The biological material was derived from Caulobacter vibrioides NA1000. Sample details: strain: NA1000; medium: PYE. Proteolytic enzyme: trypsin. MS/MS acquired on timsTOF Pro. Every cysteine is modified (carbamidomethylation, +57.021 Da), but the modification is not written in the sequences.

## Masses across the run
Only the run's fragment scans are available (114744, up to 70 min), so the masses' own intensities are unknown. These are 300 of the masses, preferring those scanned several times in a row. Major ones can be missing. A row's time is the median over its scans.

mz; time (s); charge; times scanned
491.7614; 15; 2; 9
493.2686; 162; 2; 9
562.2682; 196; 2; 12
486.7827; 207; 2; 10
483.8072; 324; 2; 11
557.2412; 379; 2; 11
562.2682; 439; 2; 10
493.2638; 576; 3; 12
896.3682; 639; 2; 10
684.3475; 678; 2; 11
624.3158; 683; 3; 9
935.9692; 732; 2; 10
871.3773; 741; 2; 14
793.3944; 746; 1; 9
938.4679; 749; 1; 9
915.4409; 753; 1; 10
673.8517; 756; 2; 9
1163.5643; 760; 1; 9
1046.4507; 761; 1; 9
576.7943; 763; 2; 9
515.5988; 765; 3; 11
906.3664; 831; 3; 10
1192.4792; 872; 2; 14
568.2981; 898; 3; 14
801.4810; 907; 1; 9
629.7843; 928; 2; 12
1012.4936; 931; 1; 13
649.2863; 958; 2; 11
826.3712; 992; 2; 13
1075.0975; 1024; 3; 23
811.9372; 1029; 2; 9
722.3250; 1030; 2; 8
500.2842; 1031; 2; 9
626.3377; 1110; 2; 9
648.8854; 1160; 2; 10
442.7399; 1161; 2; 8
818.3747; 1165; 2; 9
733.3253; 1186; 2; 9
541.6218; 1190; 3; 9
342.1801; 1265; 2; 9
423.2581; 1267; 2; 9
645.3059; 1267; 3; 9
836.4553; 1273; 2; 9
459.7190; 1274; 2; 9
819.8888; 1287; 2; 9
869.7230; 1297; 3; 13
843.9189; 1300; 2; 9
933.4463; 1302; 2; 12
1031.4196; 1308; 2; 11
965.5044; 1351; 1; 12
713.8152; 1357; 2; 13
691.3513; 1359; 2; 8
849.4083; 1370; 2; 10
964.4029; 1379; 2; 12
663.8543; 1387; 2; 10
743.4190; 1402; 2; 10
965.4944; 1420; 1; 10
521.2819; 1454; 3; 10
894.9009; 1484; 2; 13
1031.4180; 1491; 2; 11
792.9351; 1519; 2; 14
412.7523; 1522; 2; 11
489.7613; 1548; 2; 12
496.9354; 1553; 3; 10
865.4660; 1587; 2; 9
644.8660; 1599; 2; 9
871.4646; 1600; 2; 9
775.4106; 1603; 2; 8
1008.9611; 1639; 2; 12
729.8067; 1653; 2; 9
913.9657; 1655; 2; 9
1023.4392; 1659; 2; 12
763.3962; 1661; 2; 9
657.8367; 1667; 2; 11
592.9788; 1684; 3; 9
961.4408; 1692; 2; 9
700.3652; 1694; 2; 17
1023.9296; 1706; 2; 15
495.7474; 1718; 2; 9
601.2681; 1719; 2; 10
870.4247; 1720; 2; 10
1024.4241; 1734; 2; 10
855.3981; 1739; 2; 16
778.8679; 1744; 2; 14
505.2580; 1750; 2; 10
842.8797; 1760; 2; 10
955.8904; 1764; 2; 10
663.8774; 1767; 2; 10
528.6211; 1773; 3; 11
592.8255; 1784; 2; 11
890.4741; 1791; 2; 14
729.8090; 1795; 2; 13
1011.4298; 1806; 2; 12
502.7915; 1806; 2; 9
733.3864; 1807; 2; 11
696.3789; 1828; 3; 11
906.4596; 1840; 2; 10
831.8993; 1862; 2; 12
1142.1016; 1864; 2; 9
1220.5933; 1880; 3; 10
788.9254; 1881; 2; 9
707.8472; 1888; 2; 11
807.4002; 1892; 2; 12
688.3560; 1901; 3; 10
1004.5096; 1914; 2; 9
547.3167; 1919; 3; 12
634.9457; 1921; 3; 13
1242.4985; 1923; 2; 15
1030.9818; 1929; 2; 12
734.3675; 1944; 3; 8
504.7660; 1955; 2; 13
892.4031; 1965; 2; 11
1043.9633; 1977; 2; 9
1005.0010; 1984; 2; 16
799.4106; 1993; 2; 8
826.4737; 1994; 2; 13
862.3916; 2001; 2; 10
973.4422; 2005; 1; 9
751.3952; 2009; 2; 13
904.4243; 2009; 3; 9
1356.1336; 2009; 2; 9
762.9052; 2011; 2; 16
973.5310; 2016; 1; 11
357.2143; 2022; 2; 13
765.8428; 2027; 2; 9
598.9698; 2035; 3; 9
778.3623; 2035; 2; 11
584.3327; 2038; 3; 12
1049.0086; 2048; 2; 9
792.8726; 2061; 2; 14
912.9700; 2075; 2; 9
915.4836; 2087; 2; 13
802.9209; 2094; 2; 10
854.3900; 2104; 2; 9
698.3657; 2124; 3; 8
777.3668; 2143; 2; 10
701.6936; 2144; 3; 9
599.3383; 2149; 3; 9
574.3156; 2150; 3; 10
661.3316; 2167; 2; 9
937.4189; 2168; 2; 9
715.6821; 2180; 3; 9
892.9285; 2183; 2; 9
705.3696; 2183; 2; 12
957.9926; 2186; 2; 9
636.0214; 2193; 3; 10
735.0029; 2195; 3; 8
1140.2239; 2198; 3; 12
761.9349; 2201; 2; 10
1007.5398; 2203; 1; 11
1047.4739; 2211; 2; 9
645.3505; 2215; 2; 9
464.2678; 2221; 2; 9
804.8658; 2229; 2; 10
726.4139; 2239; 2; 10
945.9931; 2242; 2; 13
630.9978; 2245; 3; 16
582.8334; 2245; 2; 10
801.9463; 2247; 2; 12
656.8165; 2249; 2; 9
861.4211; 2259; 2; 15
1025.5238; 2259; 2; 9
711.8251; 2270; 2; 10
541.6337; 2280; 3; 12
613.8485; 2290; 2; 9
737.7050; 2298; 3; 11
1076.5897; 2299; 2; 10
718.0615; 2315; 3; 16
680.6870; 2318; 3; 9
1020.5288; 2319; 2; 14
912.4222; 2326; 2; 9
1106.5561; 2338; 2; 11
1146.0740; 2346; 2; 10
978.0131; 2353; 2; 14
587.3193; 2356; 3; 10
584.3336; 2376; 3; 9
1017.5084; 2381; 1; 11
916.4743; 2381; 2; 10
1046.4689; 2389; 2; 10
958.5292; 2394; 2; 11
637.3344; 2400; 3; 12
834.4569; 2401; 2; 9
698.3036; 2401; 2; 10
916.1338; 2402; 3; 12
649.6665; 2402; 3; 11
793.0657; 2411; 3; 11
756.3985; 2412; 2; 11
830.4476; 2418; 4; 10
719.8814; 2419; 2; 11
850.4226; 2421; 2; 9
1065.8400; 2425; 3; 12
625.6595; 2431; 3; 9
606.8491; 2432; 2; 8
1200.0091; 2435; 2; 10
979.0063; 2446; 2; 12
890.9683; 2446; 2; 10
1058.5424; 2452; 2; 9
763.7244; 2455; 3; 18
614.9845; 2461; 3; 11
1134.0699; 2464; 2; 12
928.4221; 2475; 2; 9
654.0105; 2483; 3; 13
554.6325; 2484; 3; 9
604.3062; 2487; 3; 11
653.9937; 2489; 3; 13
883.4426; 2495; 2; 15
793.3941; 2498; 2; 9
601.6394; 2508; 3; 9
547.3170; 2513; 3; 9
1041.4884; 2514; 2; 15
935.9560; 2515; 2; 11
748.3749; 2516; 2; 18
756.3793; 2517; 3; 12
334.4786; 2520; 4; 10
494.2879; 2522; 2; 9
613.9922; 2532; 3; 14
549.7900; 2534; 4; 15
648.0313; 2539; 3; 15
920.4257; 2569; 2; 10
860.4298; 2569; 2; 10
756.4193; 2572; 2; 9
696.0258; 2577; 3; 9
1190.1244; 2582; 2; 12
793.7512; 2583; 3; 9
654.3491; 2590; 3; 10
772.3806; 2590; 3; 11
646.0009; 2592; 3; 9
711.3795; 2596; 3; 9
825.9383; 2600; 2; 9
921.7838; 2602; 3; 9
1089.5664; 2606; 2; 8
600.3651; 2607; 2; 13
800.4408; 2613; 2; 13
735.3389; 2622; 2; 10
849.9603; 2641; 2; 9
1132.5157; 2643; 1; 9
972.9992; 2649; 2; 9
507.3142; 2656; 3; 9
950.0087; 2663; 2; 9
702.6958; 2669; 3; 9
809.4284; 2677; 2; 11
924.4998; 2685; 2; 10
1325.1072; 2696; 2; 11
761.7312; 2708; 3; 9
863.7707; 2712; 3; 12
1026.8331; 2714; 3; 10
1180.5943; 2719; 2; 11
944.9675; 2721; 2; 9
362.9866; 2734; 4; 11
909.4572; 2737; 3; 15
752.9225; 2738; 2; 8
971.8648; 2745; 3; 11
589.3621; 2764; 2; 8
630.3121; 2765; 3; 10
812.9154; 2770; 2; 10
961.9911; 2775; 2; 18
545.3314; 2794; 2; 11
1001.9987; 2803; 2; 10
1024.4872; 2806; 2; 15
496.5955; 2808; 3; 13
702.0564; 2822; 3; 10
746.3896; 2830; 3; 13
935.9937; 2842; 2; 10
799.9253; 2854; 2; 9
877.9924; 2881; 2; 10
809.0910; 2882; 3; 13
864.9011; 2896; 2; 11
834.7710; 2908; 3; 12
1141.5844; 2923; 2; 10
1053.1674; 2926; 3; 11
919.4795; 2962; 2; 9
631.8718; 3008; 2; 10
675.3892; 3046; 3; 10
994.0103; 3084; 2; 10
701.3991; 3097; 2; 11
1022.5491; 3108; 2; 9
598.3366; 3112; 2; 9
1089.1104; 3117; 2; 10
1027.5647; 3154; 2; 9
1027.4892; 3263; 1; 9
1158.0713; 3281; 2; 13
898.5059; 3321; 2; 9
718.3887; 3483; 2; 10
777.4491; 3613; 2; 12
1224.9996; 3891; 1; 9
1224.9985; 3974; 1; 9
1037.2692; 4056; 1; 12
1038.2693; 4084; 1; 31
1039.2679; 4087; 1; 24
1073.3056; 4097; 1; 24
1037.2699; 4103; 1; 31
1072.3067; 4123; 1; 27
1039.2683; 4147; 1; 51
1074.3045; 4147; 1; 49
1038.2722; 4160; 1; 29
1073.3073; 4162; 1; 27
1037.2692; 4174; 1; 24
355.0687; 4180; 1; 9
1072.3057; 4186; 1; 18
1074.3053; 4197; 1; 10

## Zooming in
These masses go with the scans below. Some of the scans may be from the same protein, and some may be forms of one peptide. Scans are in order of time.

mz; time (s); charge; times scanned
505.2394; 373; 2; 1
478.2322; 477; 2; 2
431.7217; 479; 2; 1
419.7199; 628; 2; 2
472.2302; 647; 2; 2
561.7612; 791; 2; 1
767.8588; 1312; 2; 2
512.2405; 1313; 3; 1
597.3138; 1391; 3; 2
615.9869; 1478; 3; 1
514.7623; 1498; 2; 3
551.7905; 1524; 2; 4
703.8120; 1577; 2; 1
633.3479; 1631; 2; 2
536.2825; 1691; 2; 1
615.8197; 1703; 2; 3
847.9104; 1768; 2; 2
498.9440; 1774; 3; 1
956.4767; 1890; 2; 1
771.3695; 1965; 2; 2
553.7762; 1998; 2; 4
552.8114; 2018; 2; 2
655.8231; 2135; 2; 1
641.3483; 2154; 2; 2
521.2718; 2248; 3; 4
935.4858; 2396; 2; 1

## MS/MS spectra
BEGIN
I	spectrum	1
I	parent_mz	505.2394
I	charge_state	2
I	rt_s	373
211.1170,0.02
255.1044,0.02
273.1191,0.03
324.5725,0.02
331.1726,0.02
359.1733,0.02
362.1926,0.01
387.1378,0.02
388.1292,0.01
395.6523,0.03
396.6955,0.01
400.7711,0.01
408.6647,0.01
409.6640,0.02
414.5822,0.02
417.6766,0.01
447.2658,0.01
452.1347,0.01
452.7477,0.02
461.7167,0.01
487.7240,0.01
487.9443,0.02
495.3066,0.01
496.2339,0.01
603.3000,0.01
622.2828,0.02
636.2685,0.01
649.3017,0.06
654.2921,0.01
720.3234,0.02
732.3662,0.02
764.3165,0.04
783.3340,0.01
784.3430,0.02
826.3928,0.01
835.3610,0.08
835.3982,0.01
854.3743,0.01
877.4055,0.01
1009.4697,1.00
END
Marked peaks: 211.1170 = b2-17, 273.1191 = y2-17, 409.6640 = b7-17^2, 496.2339 = p-18^2, 636.2685 = y5-17, 649.3017 = b5, 720.3234 = b6, 764.3165 = y6-18, 835.3610 = b7, 1009.4697 = p
Suggested sequence: AREYEADR
Probability correct: 0.60
Protein: Protease HtpX homolog (htpX, B8H051), if the peptide is right

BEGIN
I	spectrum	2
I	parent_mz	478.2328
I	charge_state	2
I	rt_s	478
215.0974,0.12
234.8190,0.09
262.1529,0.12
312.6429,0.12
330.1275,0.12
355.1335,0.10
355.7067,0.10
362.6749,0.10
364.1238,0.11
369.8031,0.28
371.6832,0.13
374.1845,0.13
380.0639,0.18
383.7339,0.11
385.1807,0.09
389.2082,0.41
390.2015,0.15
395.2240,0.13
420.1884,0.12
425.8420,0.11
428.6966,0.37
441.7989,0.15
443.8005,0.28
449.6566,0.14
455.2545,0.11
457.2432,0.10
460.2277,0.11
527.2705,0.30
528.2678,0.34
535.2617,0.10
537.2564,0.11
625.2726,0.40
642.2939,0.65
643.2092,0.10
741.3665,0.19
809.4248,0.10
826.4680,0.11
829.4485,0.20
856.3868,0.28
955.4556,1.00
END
Marked peaks: 262.1529 = y2, 312.6429 = y5-18^2, 330.1275 = internal-DVD, 362.6749 = y6-17^2, 420.1884 = y7-17^2, 428.6966 = y7^2, 527.2705 = y4, 625.2726 = y5-17, 642.2939 = y5, 741.3665 = y6, 856.3868 = y7, 955.4556 = p
Suggested sequence: VDVDHQSR
Probability correct: 0.99
Protein: Beta-lactamase family protein (CCNA_03603, A0A0H3CDJ1)

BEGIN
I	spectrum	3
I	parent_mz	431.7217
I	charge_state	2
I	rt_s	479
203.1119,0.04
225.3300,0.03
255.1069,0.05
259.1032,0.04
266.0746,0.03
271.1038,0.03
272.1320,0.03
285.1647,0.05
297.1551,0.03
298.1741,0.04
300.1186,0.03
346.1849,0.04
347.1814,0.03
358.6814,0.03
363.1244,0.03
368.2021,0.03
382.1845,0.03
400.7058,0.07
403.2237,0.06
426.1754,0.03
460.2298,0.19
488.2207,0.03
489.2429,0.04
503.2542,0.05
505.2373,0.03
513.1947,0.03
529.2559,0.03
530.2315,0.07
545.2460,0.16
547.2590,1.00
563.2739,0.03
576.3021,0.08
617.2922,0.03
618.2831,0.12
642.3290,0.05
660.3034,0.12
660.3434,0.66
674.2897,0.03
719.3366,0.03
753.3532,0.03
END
Marked peaks: 259.1032 = internal-SGGG, 272.1320 = y2-17, 298.1741 = b3-18, 346.1849 = y3, 403.2237 = b4, 460.2298 = y5, 529.2559 = y6-18, 530.2315 = y6-17, 547.2590 = y6, 642.3290 = y7-18, 660.3434 = y7
Suggested sequence: TTLSGGGNR
Probability correct: 0.99
Protein: TonB-dependent outer membrane receptor (CCNA_02106, A0A0H3C874)

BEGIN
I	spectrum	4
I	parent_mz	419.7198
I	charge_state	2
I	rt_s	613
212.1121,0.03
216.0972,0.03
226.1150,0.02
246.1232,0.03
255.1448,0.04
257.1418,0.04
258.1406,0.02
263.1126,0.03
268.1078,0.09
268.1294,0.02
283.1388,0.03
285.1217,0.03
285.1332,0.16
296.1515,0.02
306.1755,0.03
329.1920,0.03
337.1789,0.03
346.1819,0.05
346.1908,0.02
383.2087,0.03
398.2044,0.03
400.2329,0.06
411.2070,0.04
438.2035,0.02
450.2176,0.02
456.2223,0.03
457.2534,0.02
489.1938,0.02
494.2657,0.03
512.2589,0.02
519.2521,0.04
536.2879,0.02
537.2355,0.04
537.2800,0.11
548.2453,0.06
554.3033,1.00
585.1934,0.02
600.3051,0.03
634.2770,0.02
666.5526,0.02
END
Marked peaks: 255.1448 = y2-17, 257.1418 = a2, 283.1388 = internal-PGAG, 285.1332 = b2, 329.1920 = y3, 346.1819 = y7^2, 383.2087 = y4-17, 400.2329 = y4, 411.2070 = p-17^2, 457.2534 = y5, 537.2800 = y6-17, 554.3033 = y6
Suggested sequence: FHPGAGPR
Probability correct: 0.99
Protein: Sulfur carrier protein FdhD (fdhD, A0A0H3C7T3)

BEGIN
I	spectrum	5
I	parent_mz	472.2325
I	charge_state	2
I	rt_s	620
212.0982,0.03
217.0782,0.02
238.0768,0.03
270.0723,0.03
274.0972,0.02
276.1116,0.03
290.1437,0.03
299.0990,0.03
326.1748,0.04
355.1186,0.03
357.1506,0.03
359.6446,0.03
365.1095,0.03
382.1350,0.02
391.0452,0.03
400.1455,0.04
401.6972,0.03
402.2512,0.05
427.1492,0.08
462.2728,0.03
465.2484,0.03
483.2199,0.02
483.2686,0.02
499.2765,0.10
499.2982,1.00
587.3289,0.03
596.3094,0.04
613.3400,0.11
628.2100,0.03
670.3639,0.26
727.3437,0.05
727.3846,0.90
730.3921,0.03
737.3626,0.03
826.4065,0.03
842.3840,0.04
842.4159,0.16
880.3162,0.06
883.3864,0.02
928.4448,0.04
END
Marked peaks: 217.0782 = b2, 402.2512 = y3, 427.1492 = b5-18, 499.2982 = y4, 596.3094 = y5-17, 613.3400 = y5, 670.3639 = y6, 727.3846 = y7, 842.4159 = y8
Suggested sequence: TDGGNPNLR
Probability correct: 0.99
Protein: TonB-dependent outer membrane receptor (CCNA_02106, A0A0H3C874)

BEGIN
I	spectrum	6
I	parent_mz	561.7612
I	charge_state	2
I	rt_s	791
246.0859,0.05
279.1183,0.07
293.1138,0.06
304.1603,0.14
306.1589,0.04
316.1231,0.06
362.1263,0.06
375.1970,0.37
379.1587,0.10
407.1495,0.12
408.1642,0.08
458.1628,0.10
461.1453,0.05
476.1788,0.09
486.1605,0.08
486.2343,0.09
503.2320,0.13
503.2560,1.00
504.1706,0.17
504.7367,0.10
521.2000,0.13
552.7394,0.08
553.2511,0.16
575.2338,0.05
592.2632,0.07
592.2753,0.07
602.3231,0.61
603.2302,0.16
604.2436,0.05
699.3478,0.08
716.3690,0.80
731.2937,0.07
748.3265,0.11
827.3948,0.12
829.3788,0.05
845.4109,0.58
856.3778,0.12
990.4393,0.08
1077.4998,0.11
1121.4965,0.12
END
Marked peaks: 293.1138 = internal-YE, 304.1603 = y2, 375.1970 = y3, 379.1587 = a4, 407.1495 = b4, 486.2343 = y4-17, 503.2560 = y4, 504.1706 = b5-17, 504.7367 = y8^2, 521.2000 = b5, 553.2511 = p-17^2, 602.3231 = y5, 603.2302 = b6-17, 699.3478 = y6-17, 716.3690 = y6, 731.2937 = b7-17, 748.3265 = b7, 827.3948 = y7-18, 845.4109 = y7
Suggested sequence: GGYENVQAER
Probability correct: 0.99
Protein: Protease HtpX homolog (htpX, B8H051)

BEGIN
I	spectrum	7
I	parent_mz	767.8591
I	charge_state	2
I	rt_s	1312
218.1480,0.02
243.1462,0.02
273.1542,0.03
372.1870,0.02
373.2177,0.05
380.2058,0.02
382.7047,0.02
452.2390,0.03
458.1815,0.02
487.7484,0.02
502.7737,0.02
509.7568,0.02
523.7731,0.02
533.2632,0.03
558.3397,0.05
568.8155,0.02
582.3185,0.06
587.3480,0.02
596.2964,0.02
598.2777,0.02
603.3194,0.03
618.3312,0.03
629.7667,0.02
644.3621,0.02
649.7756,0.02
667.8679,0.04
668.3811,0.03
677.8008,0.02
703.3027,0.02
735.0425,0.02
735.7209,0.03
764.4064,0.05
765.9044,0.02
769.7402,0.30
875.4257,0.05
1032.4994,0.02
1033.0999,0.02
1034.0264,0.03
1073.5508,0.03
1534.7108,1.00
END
Marked peaks: 587.3480 = y5, 1534.7108 = p
Suggested sequence: KGACCAGQDILDAR
Probability correct: 0.60
Protein: tRNA-specific 2-thiouridylase MnmA (mnmA, P58074), if the peptide is right

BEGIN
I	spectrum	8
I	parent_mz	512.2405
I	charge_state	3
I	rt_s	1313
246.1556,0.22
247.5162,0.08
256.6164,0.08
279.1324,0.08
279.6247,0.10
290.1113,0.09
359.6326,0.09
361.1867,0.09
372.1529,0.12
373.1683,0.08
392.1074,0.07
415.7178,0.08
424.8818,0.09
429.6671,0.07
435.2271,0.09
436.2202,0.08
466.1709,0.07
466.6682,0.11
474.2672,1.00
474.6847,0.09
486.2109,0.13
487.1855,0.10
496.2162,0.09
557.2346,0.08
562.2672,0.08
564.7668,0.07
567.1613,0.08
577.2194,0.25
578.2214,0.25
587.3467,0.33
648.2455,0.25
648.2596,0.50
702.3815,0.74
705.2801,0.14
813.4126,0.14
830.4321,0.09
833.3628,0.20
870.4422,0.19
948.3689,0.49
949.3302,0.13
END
Marked peaks: 246.1556 = y2, 361.1867 = y3, 372.1529 = internal-AGQD, 392.1074 = internal-ACC, 415.7178 = y7^2, 435.2271 = y8-18^2, 466.1709 = b9-17^2, 474.2672 = y4, 474.6847 = b9^2, 577.2194 = b5, 587.3467 = y5, 648.2596 = b6, 702.3815 = y6, 705.2801 = b7, 813.4126 = y7-17, 830.4321 = y7, 870.4422 = y8-17, 948.3689 = b9
Suggested sequence: KGACCAGQDILDAR
Probability correct: 0.99
Protein: tRNA-specific 2-thiouridylase MnmA (mnmA, P58074)

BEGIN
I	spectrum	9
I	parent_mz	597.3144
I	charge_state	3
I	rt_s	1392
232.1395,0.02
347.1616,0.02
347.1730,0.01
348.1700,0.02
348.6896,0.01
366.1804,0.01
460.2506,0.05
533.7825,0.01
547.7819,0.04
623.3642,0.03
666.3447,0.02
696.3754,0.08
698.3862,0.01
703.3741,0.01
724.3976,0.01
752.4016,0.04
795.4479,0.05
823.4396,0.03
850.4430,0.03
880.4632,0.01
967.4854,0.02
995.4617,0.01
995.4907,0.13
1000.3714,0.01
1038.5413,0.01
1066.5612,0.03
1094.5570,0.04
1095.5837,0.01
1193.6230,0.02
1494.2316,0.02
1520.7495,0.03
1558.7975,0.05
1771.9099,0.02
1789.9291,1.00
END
Marked peaks: 232.1395 = y2, 347.1730 = y3, 348.6896 = y6^2, 460.2506 = y4, 547.7819 = b11^2, 623.3642 = b6, 696.3754 = y6, 752.4016 = b7, 795.4479 = y7, 823.4396 = b8, 880.4632 = b9, 967.4854 = y9, 995.4907 = b10, 1038.5413 = y10, 1066.5612 = a11, 1094.5570 = b11, 1193.6230 = b12, 1520.7495 = y15, 1558.7975 = b15, 1789.9291 = p
Suggested sequence: IRPQGAEAGDVVHLDGR
Probability correct: 0.99
Protein: tRNA-specific 2-thiouridylase MnmA (mnmA, P58074)

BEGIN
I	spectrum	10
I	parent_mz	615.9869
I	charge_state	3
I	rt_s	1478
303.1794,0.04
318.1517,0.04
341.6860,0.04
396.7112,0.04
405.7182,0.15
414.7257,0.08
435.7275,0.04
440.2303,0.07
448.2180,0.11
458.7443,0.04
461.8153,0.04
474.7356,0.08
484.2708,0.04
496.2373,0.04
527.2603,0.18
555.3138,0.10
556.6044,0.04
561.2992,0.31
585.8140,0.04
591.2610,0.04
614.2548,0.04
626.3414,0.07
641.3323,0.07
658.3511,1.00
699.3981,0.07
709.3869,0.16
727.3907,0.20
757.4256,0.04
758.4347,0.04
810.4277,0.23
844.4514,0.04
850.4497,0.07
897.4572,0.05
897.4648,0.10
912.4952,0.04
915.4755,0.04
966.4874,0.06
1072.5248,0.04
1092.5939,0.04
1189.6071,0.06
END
Marked peaks: 405.7182 = b8-18^2, 414.7257 = b8^2, 448.2180 = y4, 484.2708 = b4, 555.3138 = b5, 561.2992 = y5, 626.3414 = b6, 641.3323 = y6-17, 658.3511 = y6, 699.3981 = a7, 709.3869 = b7-18, 727.3907 = b7, 757.4256 = y7, 810.4277 = b8-18, 844.4514 = y8, 897.4648 = b9-18, 915.4755 = b9, 1072.5248 = b11-17
Suggested sequence: RPVMAATTSSSVPLSGER
Probability correct: 0.99
Protein: Protease HtpX homolog (htpX, B8H051)

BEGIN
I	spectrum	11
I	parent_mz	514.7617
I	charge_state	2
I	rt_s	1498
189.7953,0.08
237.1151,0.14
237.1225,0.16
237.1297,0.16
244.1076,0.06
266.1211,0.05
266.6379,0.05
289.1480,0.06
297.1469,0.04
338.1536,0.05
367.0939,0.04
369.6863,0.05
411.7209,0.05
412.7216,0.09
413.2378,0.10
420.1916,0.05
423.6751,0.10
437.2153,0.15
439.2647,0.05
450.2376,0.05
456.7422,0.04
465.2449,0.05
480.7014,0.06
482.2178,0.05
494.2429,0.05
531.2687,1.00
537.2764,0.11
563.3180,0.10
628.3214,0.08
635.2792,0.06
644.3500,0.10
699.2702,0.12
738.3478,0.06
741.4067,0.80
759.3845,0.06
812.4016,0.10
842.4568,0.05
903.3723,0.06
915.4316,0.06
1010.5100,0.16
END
Marked peaks: 412.7216 = y7-18^2, 531.2687 = y4, 644.3500 = y5, 741.4067 = y6, 842.4568 = y7
Suggested sequence: GETPIPCVR
Probability correct: 0.99
Protein: tRNA-specific 2-thiouridylase MnmA (mnmA, P58074)

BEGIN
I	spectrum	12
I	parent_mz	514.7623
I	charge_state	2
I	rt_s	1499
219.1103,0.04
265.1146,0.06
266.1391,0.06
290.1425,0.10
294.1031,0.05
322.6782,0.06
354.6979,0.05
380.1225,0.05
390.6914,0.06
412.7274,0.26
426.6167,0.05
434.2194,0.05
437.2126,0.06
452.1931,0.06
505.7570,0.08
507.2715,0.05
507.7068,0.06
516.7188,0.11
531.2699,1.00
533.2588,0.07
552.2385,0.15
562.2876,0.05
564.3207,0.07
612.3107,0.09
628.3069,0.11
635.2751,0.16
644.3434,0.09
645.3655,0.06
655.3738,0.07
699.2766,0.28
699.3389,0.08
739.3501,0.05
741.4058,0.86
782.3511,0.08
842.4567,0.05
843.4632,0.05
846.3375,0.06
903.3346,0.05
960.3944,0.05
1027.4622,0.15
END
Same precursor as scan 11 and at about the same time. Recurring here: scan 11's y4, y5, y6 and y7.
Marked peaks: 266.1391 = y4^2, 322.6782 = y5^2, 412.7274 = y7-18^2, 434.2194 = y3, 505.7570 = p-18^2, 531.2699 = y4, 644.3434 = y5, 741.4058 = y6, 842.4567 = y7
Suggested sequence: GETPIPCVR
Probability correct: 0.99
Protein: tRNA-specific 2-thiouridylase MnmA (mnmA, P58074)

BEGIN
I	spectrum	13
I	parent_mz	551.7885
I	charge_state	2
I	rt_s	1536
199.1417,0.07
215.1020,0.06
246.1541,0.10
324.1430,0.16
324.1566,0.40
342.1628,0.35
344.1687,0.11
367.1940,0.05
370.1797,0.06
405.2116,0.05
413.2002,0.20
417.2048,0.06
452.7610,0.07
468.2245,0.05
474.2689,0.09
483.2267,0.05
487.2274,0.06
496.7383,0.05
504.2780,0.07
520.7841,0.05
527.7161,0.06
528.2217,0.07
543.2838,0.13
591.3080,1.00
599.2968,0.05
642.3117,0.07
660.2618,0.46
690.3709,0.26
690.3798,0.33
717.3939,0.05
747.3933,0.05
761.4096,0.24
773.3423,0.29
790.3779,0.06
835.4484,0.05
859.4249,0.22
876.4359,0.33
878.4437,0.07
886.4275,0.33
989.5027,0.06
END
Marked peaks: 199.1417 = a2, 413.2002 = b4, 528.2217 = b5, 690.3798 = y6, 747.3933 = y7, 876.4359 = y8
Suggested sequence: (ac)-IAEGDQKTAK
Probability correct: 0.60
Protein: TonB-dependent outer membrane receptor (CCNA_02106, A0A0H3C874), if the peptide is right

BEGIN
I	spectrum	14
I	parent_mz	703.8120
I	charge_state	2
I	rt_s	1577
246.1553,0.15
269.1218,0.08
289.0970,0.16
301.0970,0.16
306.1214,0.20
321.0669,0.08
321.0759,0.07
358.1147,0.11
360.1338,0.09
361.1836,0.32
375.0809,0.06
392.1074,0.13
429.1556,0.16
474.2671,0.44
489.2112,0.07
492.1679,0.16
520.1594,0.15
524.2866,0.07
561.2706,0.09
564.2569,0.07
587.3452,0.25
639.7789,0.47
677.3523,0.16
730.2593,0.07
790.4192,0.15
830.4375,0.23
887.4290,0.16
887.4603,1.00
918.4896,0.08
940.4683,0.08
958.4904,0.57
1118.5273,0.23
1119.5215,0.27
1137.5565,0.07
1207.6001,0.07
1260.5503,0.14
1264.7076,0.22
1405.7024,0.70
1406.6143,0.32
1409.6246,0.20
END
Against scan 8, the neutral mass is about 128.09 Da lighter. Shared peaks include scan 8's y2, y3, y4, y5 and y7. Shifted by that mass: that scan's b6 to 520.1594 (b5 here).
Marked peaks: 246.1553 = y2, 289.0970 = b3, 321.0669 = internal-CC, 361.1836 = y3, 392.1074 = internal-ACC, 474.2671 = y4, 492.1679 = a5, 520.1594 = b5, 587.3452 = y5, 639.7789 = y11^2, 830.4375 = y7, 887.4603 = y8, 958.4904 = y9, 1118.5273 = y10, 1119.5215 = y10+i, 1260.5503 = y11-18, 1406.6143 = p
Suggested sequence: GACCAGQDILDAR
Probability correct: 0.99
Protein: tRNA-specific 2-thiouridylase MnmA (mnmA, P58074)

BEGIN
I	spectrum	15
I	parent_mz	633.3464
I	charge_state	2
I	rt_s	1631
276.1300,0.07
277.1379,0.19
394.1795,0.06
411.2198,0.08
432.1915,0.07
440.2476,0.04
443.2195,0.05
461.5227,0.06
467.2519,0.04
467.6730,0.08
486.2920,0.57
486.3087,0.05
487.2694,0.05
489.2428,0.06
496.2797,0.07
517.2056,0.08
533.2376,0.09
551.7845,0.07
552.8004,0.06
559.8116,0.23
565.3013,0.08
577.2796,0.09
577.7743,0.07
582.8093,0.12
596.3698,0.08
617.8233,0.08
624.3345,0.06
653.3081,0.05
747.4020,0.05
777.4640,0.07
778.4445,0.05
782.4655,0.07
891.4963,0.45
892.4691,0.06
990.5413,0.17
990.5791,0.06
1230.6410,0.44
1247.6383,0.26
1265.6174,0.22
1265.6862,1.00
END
Marked peaks: 276.1300 = b2, 486.2920 = y4, 487.2694 = b8-17^2, 489.2428 = b4, 551.7845 = b9-17^2, 559.8116 = y9^2, 596.3698 = y5-18, 624.3345 = p-18^2, 777.4640 = y6, 891.4963 = y7, 990.5413 = b8, 990.5791 = y8, 1265.6862 = p
Suggested sequence: FQVNYKPLEK
Probability correct: 0.99
Protein: TonB-dependent outer membrane receptor (CCNA_02106, A0A0H3C874)

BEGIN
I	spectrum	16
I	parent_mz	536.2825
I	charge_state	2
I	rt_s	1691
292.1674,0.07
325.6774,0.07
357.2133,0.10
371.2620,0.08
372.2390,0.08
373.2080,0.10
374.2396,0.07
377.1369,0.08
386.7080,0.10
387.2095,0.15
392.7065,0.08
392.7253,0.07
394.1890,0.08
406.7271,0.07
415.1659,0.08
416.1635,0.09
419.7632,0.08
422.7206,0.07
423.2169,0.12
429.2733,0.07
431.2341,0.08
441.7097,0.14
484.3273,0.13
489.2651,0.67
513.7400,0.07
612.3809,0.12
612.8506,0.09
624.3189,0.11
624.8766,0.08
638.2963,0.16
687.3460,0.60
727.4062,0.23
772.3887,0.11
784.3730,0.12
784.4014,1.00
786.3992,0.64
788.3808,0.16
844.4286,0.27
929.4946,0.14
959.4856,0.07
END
Marked peaks: 484.3273 = y4, 612.3809 = y5, 727.4062 = y6, 929.4946 = y8
Suggested sequence: AAMADQLVPR
Probability correct: 0.85
Protein: Beta-lactamase family protein (CCNA_03603, A0A0H3CDJ1)

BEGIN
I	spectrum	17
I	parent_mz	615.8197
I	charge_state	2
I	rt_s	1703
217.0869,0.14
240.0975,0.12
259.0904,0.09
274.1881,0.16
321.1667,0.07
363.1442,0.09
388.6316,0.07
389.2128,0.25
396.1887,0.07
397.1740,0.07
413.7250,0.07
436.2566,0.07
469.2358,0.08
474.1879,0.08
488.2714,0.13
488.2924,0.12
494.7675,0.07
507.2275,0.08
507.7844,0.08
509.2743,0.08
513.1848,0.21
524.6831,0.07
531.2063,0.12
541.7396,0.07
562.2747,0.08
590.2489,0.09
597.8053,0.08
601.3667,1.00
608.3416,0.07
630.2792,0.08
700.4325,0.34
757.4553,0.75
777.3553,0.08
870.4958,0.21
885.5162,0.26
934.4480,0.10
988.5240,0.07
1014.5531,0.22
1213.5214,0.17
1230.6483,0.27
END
Marked peaks: 259.0904 = internal-EE, 274.1881 = y2, 389.2128 = y3, 474.1879 = b4, 488.2924 = y4, 507.7844 = y9^2, 513.1848 = b5-18, 531.2063 = b5, 601.3667 = y5, 630.2792 = b6, 700.4325 = y6, 757.4553 = y7, 885.5162 = y8, 1014.5531 = y9
Suggested sequence: SEEQGVLVDVR
Probability correct: 0.99
Protein: Sulfur carrier protein FdhD (fdhD, A0A0H3C7T3)

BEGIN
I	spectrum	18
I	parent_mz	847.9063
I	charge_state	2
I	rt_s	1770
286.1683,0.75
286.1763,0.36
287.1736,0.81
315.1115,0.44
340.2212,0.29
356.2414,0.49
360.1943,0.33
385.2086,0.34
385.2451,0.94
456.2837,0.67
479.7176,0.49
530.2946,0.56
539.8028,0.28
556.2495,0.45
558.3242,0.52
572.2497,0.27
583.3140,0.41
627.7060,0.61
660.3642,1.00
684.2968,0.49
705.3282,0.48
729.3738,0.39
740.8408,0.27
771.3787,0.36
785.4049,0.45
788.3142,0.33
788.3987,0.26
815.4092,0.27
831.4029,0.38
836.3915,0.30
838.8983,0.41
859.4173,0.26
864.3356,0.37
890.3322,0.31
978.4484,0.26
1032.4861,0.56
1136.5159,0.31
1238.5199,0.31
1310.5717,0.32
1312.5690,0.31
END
Marked peaks: -
Suggested sequence: no confident match

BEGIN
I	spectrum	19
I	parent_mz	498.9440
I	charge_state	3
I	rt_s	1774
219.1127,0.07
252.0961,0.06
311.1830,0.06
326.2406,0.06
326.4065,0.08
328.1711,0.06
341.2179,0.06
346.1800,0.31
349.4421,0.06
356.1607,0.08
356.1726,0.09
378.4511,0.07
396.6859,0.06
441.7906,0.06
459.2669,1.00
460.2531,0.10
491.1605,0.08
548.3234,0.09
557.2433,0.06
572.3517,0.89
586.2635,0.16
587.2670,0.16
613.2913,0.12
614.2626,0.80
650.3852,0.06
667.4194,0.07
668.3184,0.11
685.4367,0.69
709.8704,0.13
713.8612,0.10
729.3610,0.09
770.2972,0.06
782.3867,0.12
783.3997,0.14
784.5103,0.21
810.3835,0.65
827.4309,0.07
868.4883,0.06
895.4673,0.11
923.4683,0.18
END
Marked peaks: 326.2406 = internal-VLL, 328.1711 = y3-18, 341.2179 = internal-LIN, 346.1800 = y3, 356.1607 = b9^2, 396.6859 = b10-18^2, 459.2669 = y4, 557.2433 = b7, 572.3517 = y5, 614.2626 = b8, 685.4367 = y6, 782.3867 = a10, 784.5103 = y7, 810.3835 = b10, 895.4673 = a11, 923.4683 = b11
Suggested sequence: GRDGGGGGPVLLINGR
Probability correct: 0.90
Protein: TonB-dependent outer membrane receptor (CCNA_02106, A0A0H3C874)

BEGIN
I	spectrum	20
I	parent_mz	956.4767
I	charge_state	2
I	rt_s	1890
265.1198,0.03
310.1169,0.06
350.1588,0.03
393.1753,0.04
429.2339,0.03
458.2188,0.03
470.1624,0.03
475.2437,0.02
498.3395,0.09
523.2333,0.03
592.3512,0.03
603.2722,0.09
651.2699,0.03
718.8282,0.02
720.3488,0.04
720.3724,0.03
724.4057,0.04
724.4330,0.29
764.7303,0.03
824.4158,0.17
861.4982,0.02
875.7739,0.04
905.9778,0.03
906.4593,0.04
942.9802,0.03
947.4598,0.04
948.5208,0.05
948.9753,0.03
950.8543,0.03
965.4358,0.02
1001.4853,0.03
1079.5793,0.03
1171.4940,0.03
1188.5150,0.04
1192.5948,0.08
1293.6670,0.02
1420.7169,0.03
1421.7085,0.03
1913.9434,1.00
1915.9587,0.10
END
Marked peaks: 265.1198 = b2, 393.1753 = b4, 498.3395 = y4, 603.2722 = b6-18, 720.3488 = b7, 724.4330 = y6, 824.4158 = y15^2, 861.4982 = y7, 947.4598 = p-18^2, 948.5208 = y8, 1188.5150 = b11, 1192.5948 = y10, 1420.7169 = y12, 1421.7085 = y12+i
Suggested sequence: TYGAVEVDESHPEPLIR
Probability correct: 0.99
Protein: Protease HtpX homolog (htpX, B8H051)

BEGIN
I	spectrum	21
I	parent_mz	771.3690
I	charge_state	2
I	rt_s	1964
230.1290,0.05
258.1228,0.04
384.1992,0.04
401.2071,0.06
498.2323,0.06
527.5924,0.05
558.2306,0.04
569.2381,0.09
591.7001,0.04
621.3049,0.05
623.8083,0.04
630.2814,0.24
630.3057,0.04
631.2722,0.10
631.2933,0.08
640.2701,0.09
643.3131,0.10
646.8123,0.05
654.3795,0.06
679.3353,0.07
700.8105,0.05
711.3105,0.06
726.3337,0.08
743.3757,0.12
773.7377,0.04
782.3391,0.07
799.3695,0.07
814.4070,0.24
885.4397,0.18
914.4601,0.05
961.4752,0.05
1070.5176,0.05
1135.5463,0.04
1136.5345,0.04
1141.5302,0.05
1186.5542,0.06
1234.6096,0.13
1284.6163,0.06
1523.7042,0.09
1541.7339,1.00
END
Marked peaks: 230.1290 = a2, 258.1228 = b2, 498.2323 = y4-18, 569.2381 = b5-17, 630.2814 = y6, 640.2701 = b6-17, 711.3105 = b7-17, 726.3337 = y7-17, 782.3391 = b8-17, 799.3695 = b8, 814.4070 = y8, 885.4397 = y9, 1070.5176 = y11, 1141.5302 = b12, 1284.6163 = y13, 1541.7339 = p
Suggested sequence: WAVDNAAALGGDPER
Probability correct: 0.99
Protein: Alpha/beta hydrolase family protein (CCNA_02383, A0A0H3CAB5)

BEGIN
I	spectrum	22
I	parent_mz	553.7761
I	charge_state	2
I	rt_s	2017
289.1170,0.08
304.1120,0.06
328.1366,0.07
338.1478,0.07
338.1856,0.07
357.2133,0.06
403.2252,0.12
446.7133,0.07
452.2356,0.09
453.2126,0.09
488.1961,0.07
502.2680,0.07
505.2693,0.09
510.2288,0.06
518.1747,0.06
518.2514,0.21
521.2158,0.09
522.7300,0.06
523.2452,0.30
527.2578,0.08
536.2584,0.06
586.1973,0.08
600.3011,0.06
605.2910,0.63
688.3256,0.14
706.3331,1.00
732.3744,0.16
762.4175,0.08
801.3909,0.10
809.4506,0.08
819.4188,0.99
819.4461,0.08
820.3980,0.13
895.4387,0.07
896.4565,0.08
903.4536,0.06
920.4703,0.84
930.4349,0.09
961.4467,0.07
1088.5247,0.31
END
Marked peaks: 304.1120 = internal-TSD, 403.2252 = y3, 502.2680 = b4, 518.2514 = y4, 605.2910 = y5, 688.3256 = y6-18, 706.3331 = y6, 819.4188 = y7, 903.4536 = y8-17, 920.4703 = y8
Suggested sequence: WTLTSDIDR
Probability correct: 0.99
Protein: TonB-dependent outer membrane receptor (CCNA_02106, A0A0H3C874)

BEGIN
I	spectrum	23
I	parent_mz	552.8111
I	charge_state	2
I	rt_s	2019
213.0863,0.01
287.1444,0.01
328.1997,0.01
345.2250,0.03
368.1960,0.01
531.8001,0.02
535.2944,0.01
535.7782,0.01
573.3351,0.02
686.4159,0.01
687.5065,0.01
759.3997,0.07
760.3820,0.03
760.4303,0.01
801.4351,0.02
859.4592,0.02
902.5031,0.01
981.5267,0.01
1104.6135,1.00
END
Marked peaks: 287.1444 = b2-17, 328.1997 = y3-17, 345.2250 = y3, 573.3351 = y5, 686.4159 = y6, 760.3820 = b6, 801.4351 = y7, 859.4592 = b7, 1104.6135 = p
Suggested sequence: FRDLLDVAR
Probability correct: 0.90
Protein: tRNA-specific 2-thiouridylase MnmA (mnmA, P58074)

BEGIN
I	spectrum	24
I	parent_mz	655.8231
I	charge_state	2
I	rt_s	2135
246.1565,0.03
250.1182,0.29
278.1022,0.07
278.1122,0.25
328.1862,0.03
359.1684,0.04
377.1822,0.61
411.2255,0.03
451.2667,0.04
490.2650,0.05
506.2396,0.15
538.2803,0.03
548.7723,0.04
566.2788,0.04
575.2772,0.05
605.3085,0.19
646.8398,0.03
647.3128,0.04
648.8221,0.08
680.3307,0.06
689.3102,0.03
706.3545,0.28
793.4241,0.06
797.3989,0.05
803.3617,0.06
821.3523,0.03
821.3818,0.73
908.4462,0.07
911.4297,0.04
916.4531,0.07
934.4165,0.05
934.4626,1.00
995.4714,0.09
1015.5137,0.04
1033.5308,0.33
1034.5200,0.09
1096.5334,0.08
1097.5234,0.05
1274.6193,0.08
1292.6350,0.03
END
Marked peaks: 246.1565 = y2, 250.1182 = a2, 278.1122 = b2, 328.1862 = internal-VID, 359.1684 = b3-18, 377.1822 = b3, 490.2650 = b4, 506.2396 = y4, 605.3085 = y5, 647.3128 = p-17^2, 689.3102 = b6-17, 803.3617 = y7-18, 821.3818 = y7, 916.4531 = b8-18, 934.4626 = b8, 1015.5137 = y9-18, 1033.5308 = y9
Suggested sequence: NYVIDTVEMAR
Probability correct: 0.99
Protein: Protease HtpX homolog (htpX, B8H051)

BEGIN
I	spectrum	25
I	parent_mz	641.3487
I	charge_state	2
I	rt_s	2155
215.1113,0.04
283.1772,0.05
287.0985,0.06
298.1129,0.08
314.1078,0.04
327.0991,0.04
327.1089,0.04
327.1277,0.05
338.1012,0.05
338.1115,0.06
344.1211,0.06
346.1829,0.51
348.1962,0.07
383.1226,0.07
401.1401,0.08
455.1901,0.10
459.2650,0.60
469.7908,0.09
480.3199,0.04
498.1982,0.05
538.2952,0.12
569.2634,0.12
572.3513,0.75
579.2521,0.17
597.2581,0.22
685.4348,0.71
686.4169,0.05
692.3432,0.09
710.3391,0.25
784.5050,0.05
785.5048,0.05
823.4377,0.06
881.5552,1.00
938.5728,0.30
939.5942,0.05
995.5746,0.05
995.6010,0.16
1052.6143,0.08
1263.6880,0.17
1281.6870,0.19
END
Relative to scan 19, the neutral mass is about 213.13 Da lighter. Recurring here: that scan's y3, y4, y5, y6 and y7. Shifted by that mass: scan 19's b7 to 344.1211 (b5 here), b8 to 401.1401 (b6 here), b10 to 597.2581 (b8 here), b11 to 710.3391 (b9 here).
Marked peaks: 215.1113 = y2-17, 287.0985 = b4, 344.1211 = b5, 346.1829 = y3, 401.1401 = b6, 459.2650 = y4, 469.7908 = y9^2, 498.1982 = b7, 569.2634 = a8, 572.3513 = y5, 579.2521 = b8-18, 597.2581 = b8, 685.4348 = y6, 692.3432 = b9-18, 710.3391 = b9, 784.5050 = y7, 785.5048 = y7+i, 823.4377 = b10, 881.5552 = y8, 938.5728 = y9, 995.6010 = y10, 1052.6143 = y11, 1281.6870 = p
Suggested sequence: DGGGGGPVLLINGR
Probability correct: 0.99
Protein: TonB-dependent outer membrane receptor (CCNA_02106, A0A0H3C874)

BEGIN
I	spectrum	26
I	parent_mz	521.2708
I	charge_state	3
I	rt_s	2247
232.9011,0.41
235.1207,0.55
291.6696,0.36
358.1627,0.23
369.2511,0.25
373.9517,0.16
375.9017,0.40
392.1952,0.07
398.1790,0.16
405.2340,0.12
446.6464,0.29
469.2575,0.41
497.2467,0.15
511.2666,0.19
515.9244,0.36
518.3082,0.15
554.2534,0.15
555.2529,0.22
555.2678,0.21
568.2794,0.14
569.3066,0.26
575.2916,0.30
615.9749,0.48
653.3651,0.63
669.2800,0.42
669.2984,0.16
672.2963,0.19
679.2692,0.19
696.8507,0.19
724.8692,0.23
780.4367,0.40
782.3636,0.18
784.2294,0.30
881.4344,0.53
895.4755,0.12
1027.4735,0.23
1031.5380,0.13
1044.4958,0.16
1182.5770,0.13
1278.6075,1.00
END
Marked peaks: 398.1790 = internal-PHY, 497.2467 = internal-PHYV, 511.2666 = internal-IPHY, 518.3082 = b5, 554.2534 = y4, 669.2800 = y5, 780.4367 = b7, 782.3636 = y6, 881.4344 = y7, 1027.4735 = y8-17, 1044.4958 = y8, 1278.6075 = y10
Suggested sequence: IGIPHYVLDYESR
Probability correct: 0.99
Protein: tRNA-specific 2-thiouridylase MnmA (mnmA, P58074)

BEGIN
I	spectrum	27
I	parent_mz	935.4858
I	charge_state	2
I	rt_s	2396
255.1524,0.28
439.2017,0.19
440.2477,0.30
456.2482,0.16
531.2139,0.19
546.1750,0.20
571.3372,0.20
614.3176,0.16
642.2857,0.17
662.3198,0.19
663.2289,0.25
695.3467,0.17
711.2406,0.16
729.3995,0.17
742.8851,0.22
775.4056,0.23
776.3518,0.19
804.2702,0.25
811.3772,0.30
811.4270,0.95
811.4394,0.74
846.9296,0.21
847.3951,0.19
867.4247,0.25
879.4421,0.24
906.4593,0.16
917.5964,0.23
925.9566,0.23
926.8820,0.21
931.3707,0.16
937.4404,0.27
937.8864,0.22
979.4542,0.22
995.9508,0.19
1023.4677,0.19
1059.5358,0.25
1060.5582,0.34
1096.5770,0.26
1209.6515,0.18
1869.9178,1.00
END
Marked peaks: 662.3198 = b6, 775.4056 = b7, 811.4270 = y7, 1059.5358 = b10
Suggested sequence: ISGFQEIQGVPPEAIER
Probability correct: 0.60
Protein: TonB-dependent outer membrane receptor (CCNA_02106, A0A0H3C874), if the peptide is right

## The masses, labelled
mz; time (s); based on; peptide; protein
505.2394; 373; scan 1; AREYEADR (uncertain); htpX, if the peptide is right
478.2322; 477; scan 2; VDVDHQSR; Beta-lactamase family protein (A0A0H3CDJ1)
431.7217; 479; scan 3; TTLSGGGNR; TonB-dependent outer membrane receptor (A0A0H3C874)
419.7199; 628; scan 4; FHPGAGPR; fdhD
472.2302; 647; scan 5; TDGGNPNLR; TonB-dependent outer membrane receptor (A0A0H3C874)
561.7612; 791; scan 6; GGYENVQAER; htpX
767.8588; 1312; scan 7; KGACCAGQDILDAR (uncertain); mnmA, if the peptide is right
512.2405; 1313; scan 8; KGACCAGQDILDAR; mnmA
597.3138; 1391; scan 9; IRPQGAEAGDVVHLDGR; mnmA
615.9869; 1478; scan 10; RPVMAATTSSSVPLSGER; htpX
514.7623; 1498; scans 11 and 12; GETPIPCVR; mnmA
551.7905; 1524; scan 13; (ac)-IAEGDQKTAK (uncertain); TonB-dependent outer membrane receptor (A0A0H3C874), if the peptide is right
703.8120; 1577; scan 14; GACCAGQDILDAR; mnmA
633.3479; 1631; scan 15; FQVNYKPLEK; TonB-dependent outer membrane receptor (A0A0H3C874)
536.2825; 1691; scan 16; AAMADQLVPR; Beta-lactamase family protein (A0A0H3CDJ1)
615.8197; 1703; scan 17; SEEQGVLVDVR; fdhD
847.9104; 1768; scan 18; unlabelled; -
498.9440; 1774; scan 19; GRDGGGGGPVLLINGR; TonB-dependent outer membrane receptor (A0A0H3C874)
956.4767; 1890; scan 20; TYGAVEVDESHPEPLIR; htpX
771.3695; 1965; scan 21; WAVDNAAALGGDPER; Alpha/beta hydrolase family protein (A0A0H3CAB5)
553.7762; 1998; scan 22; WTLTSDIDR; TonB-dependent outer membrane receptor (A0A0H3C874)
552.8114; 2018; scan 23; FRDLLDVAR; mnmA
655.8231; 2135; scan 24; NYVIDTVEMAR; htpX
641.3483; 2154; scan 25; DGGGGGPVLLINGR; TonB-dependent outer membrane receptor (A0A0H3C874)
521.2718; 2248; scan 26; IGIPHYVLDYESR; mnmA
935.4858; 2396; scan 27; ISGFQEIQGVPPEAIER (uncertain); TonB-dependent outer membrane receptor (A0A0H3C874), if the peptide is right

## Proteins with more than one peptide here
- Scans 2 and 16: 2 peptides of Beta-lactamase family protein (CCNA_03603, A0A0H3CDJ1). These scans cover residues 53-60 and 293-302 of its 575 residues.
- Scans 3, 5, 15, 19, 22 and 25: 6 peptides of TonB-dependent outer membrane receptor (CCNA_02106, A0A0H3C874). These scans cover residues 103-118, 183-191, 387-395, 599-607 and 616-625 of its 919 residues. Scans 13 and 27 may belong here too.
- Scans 4 and 17: 2 peptides of Sulfur carrier protein FdhD (fdhD, A0A0H3C7T3). These scans cover residues 78-96 of its 272 residues.
- Scans 6, 10, 20 and 24: 4 peptides of Protease HtpX homolog (htpX, B8H051). These scans cover residues 55-82, 239-248 and 294-311 of its 316 residues. Scan 1 may belong here too.
- Scans 8, 9, 11, 12, 14, 23 and 26: 6 peptides of tRNA-specific 2-thiouridylase MnmA (mnmA, P58074). These scans cover residues 54-67, 73-85, 101-109, 116-124 and 223-239 of its 383 residues. Scan 7 may belong here too.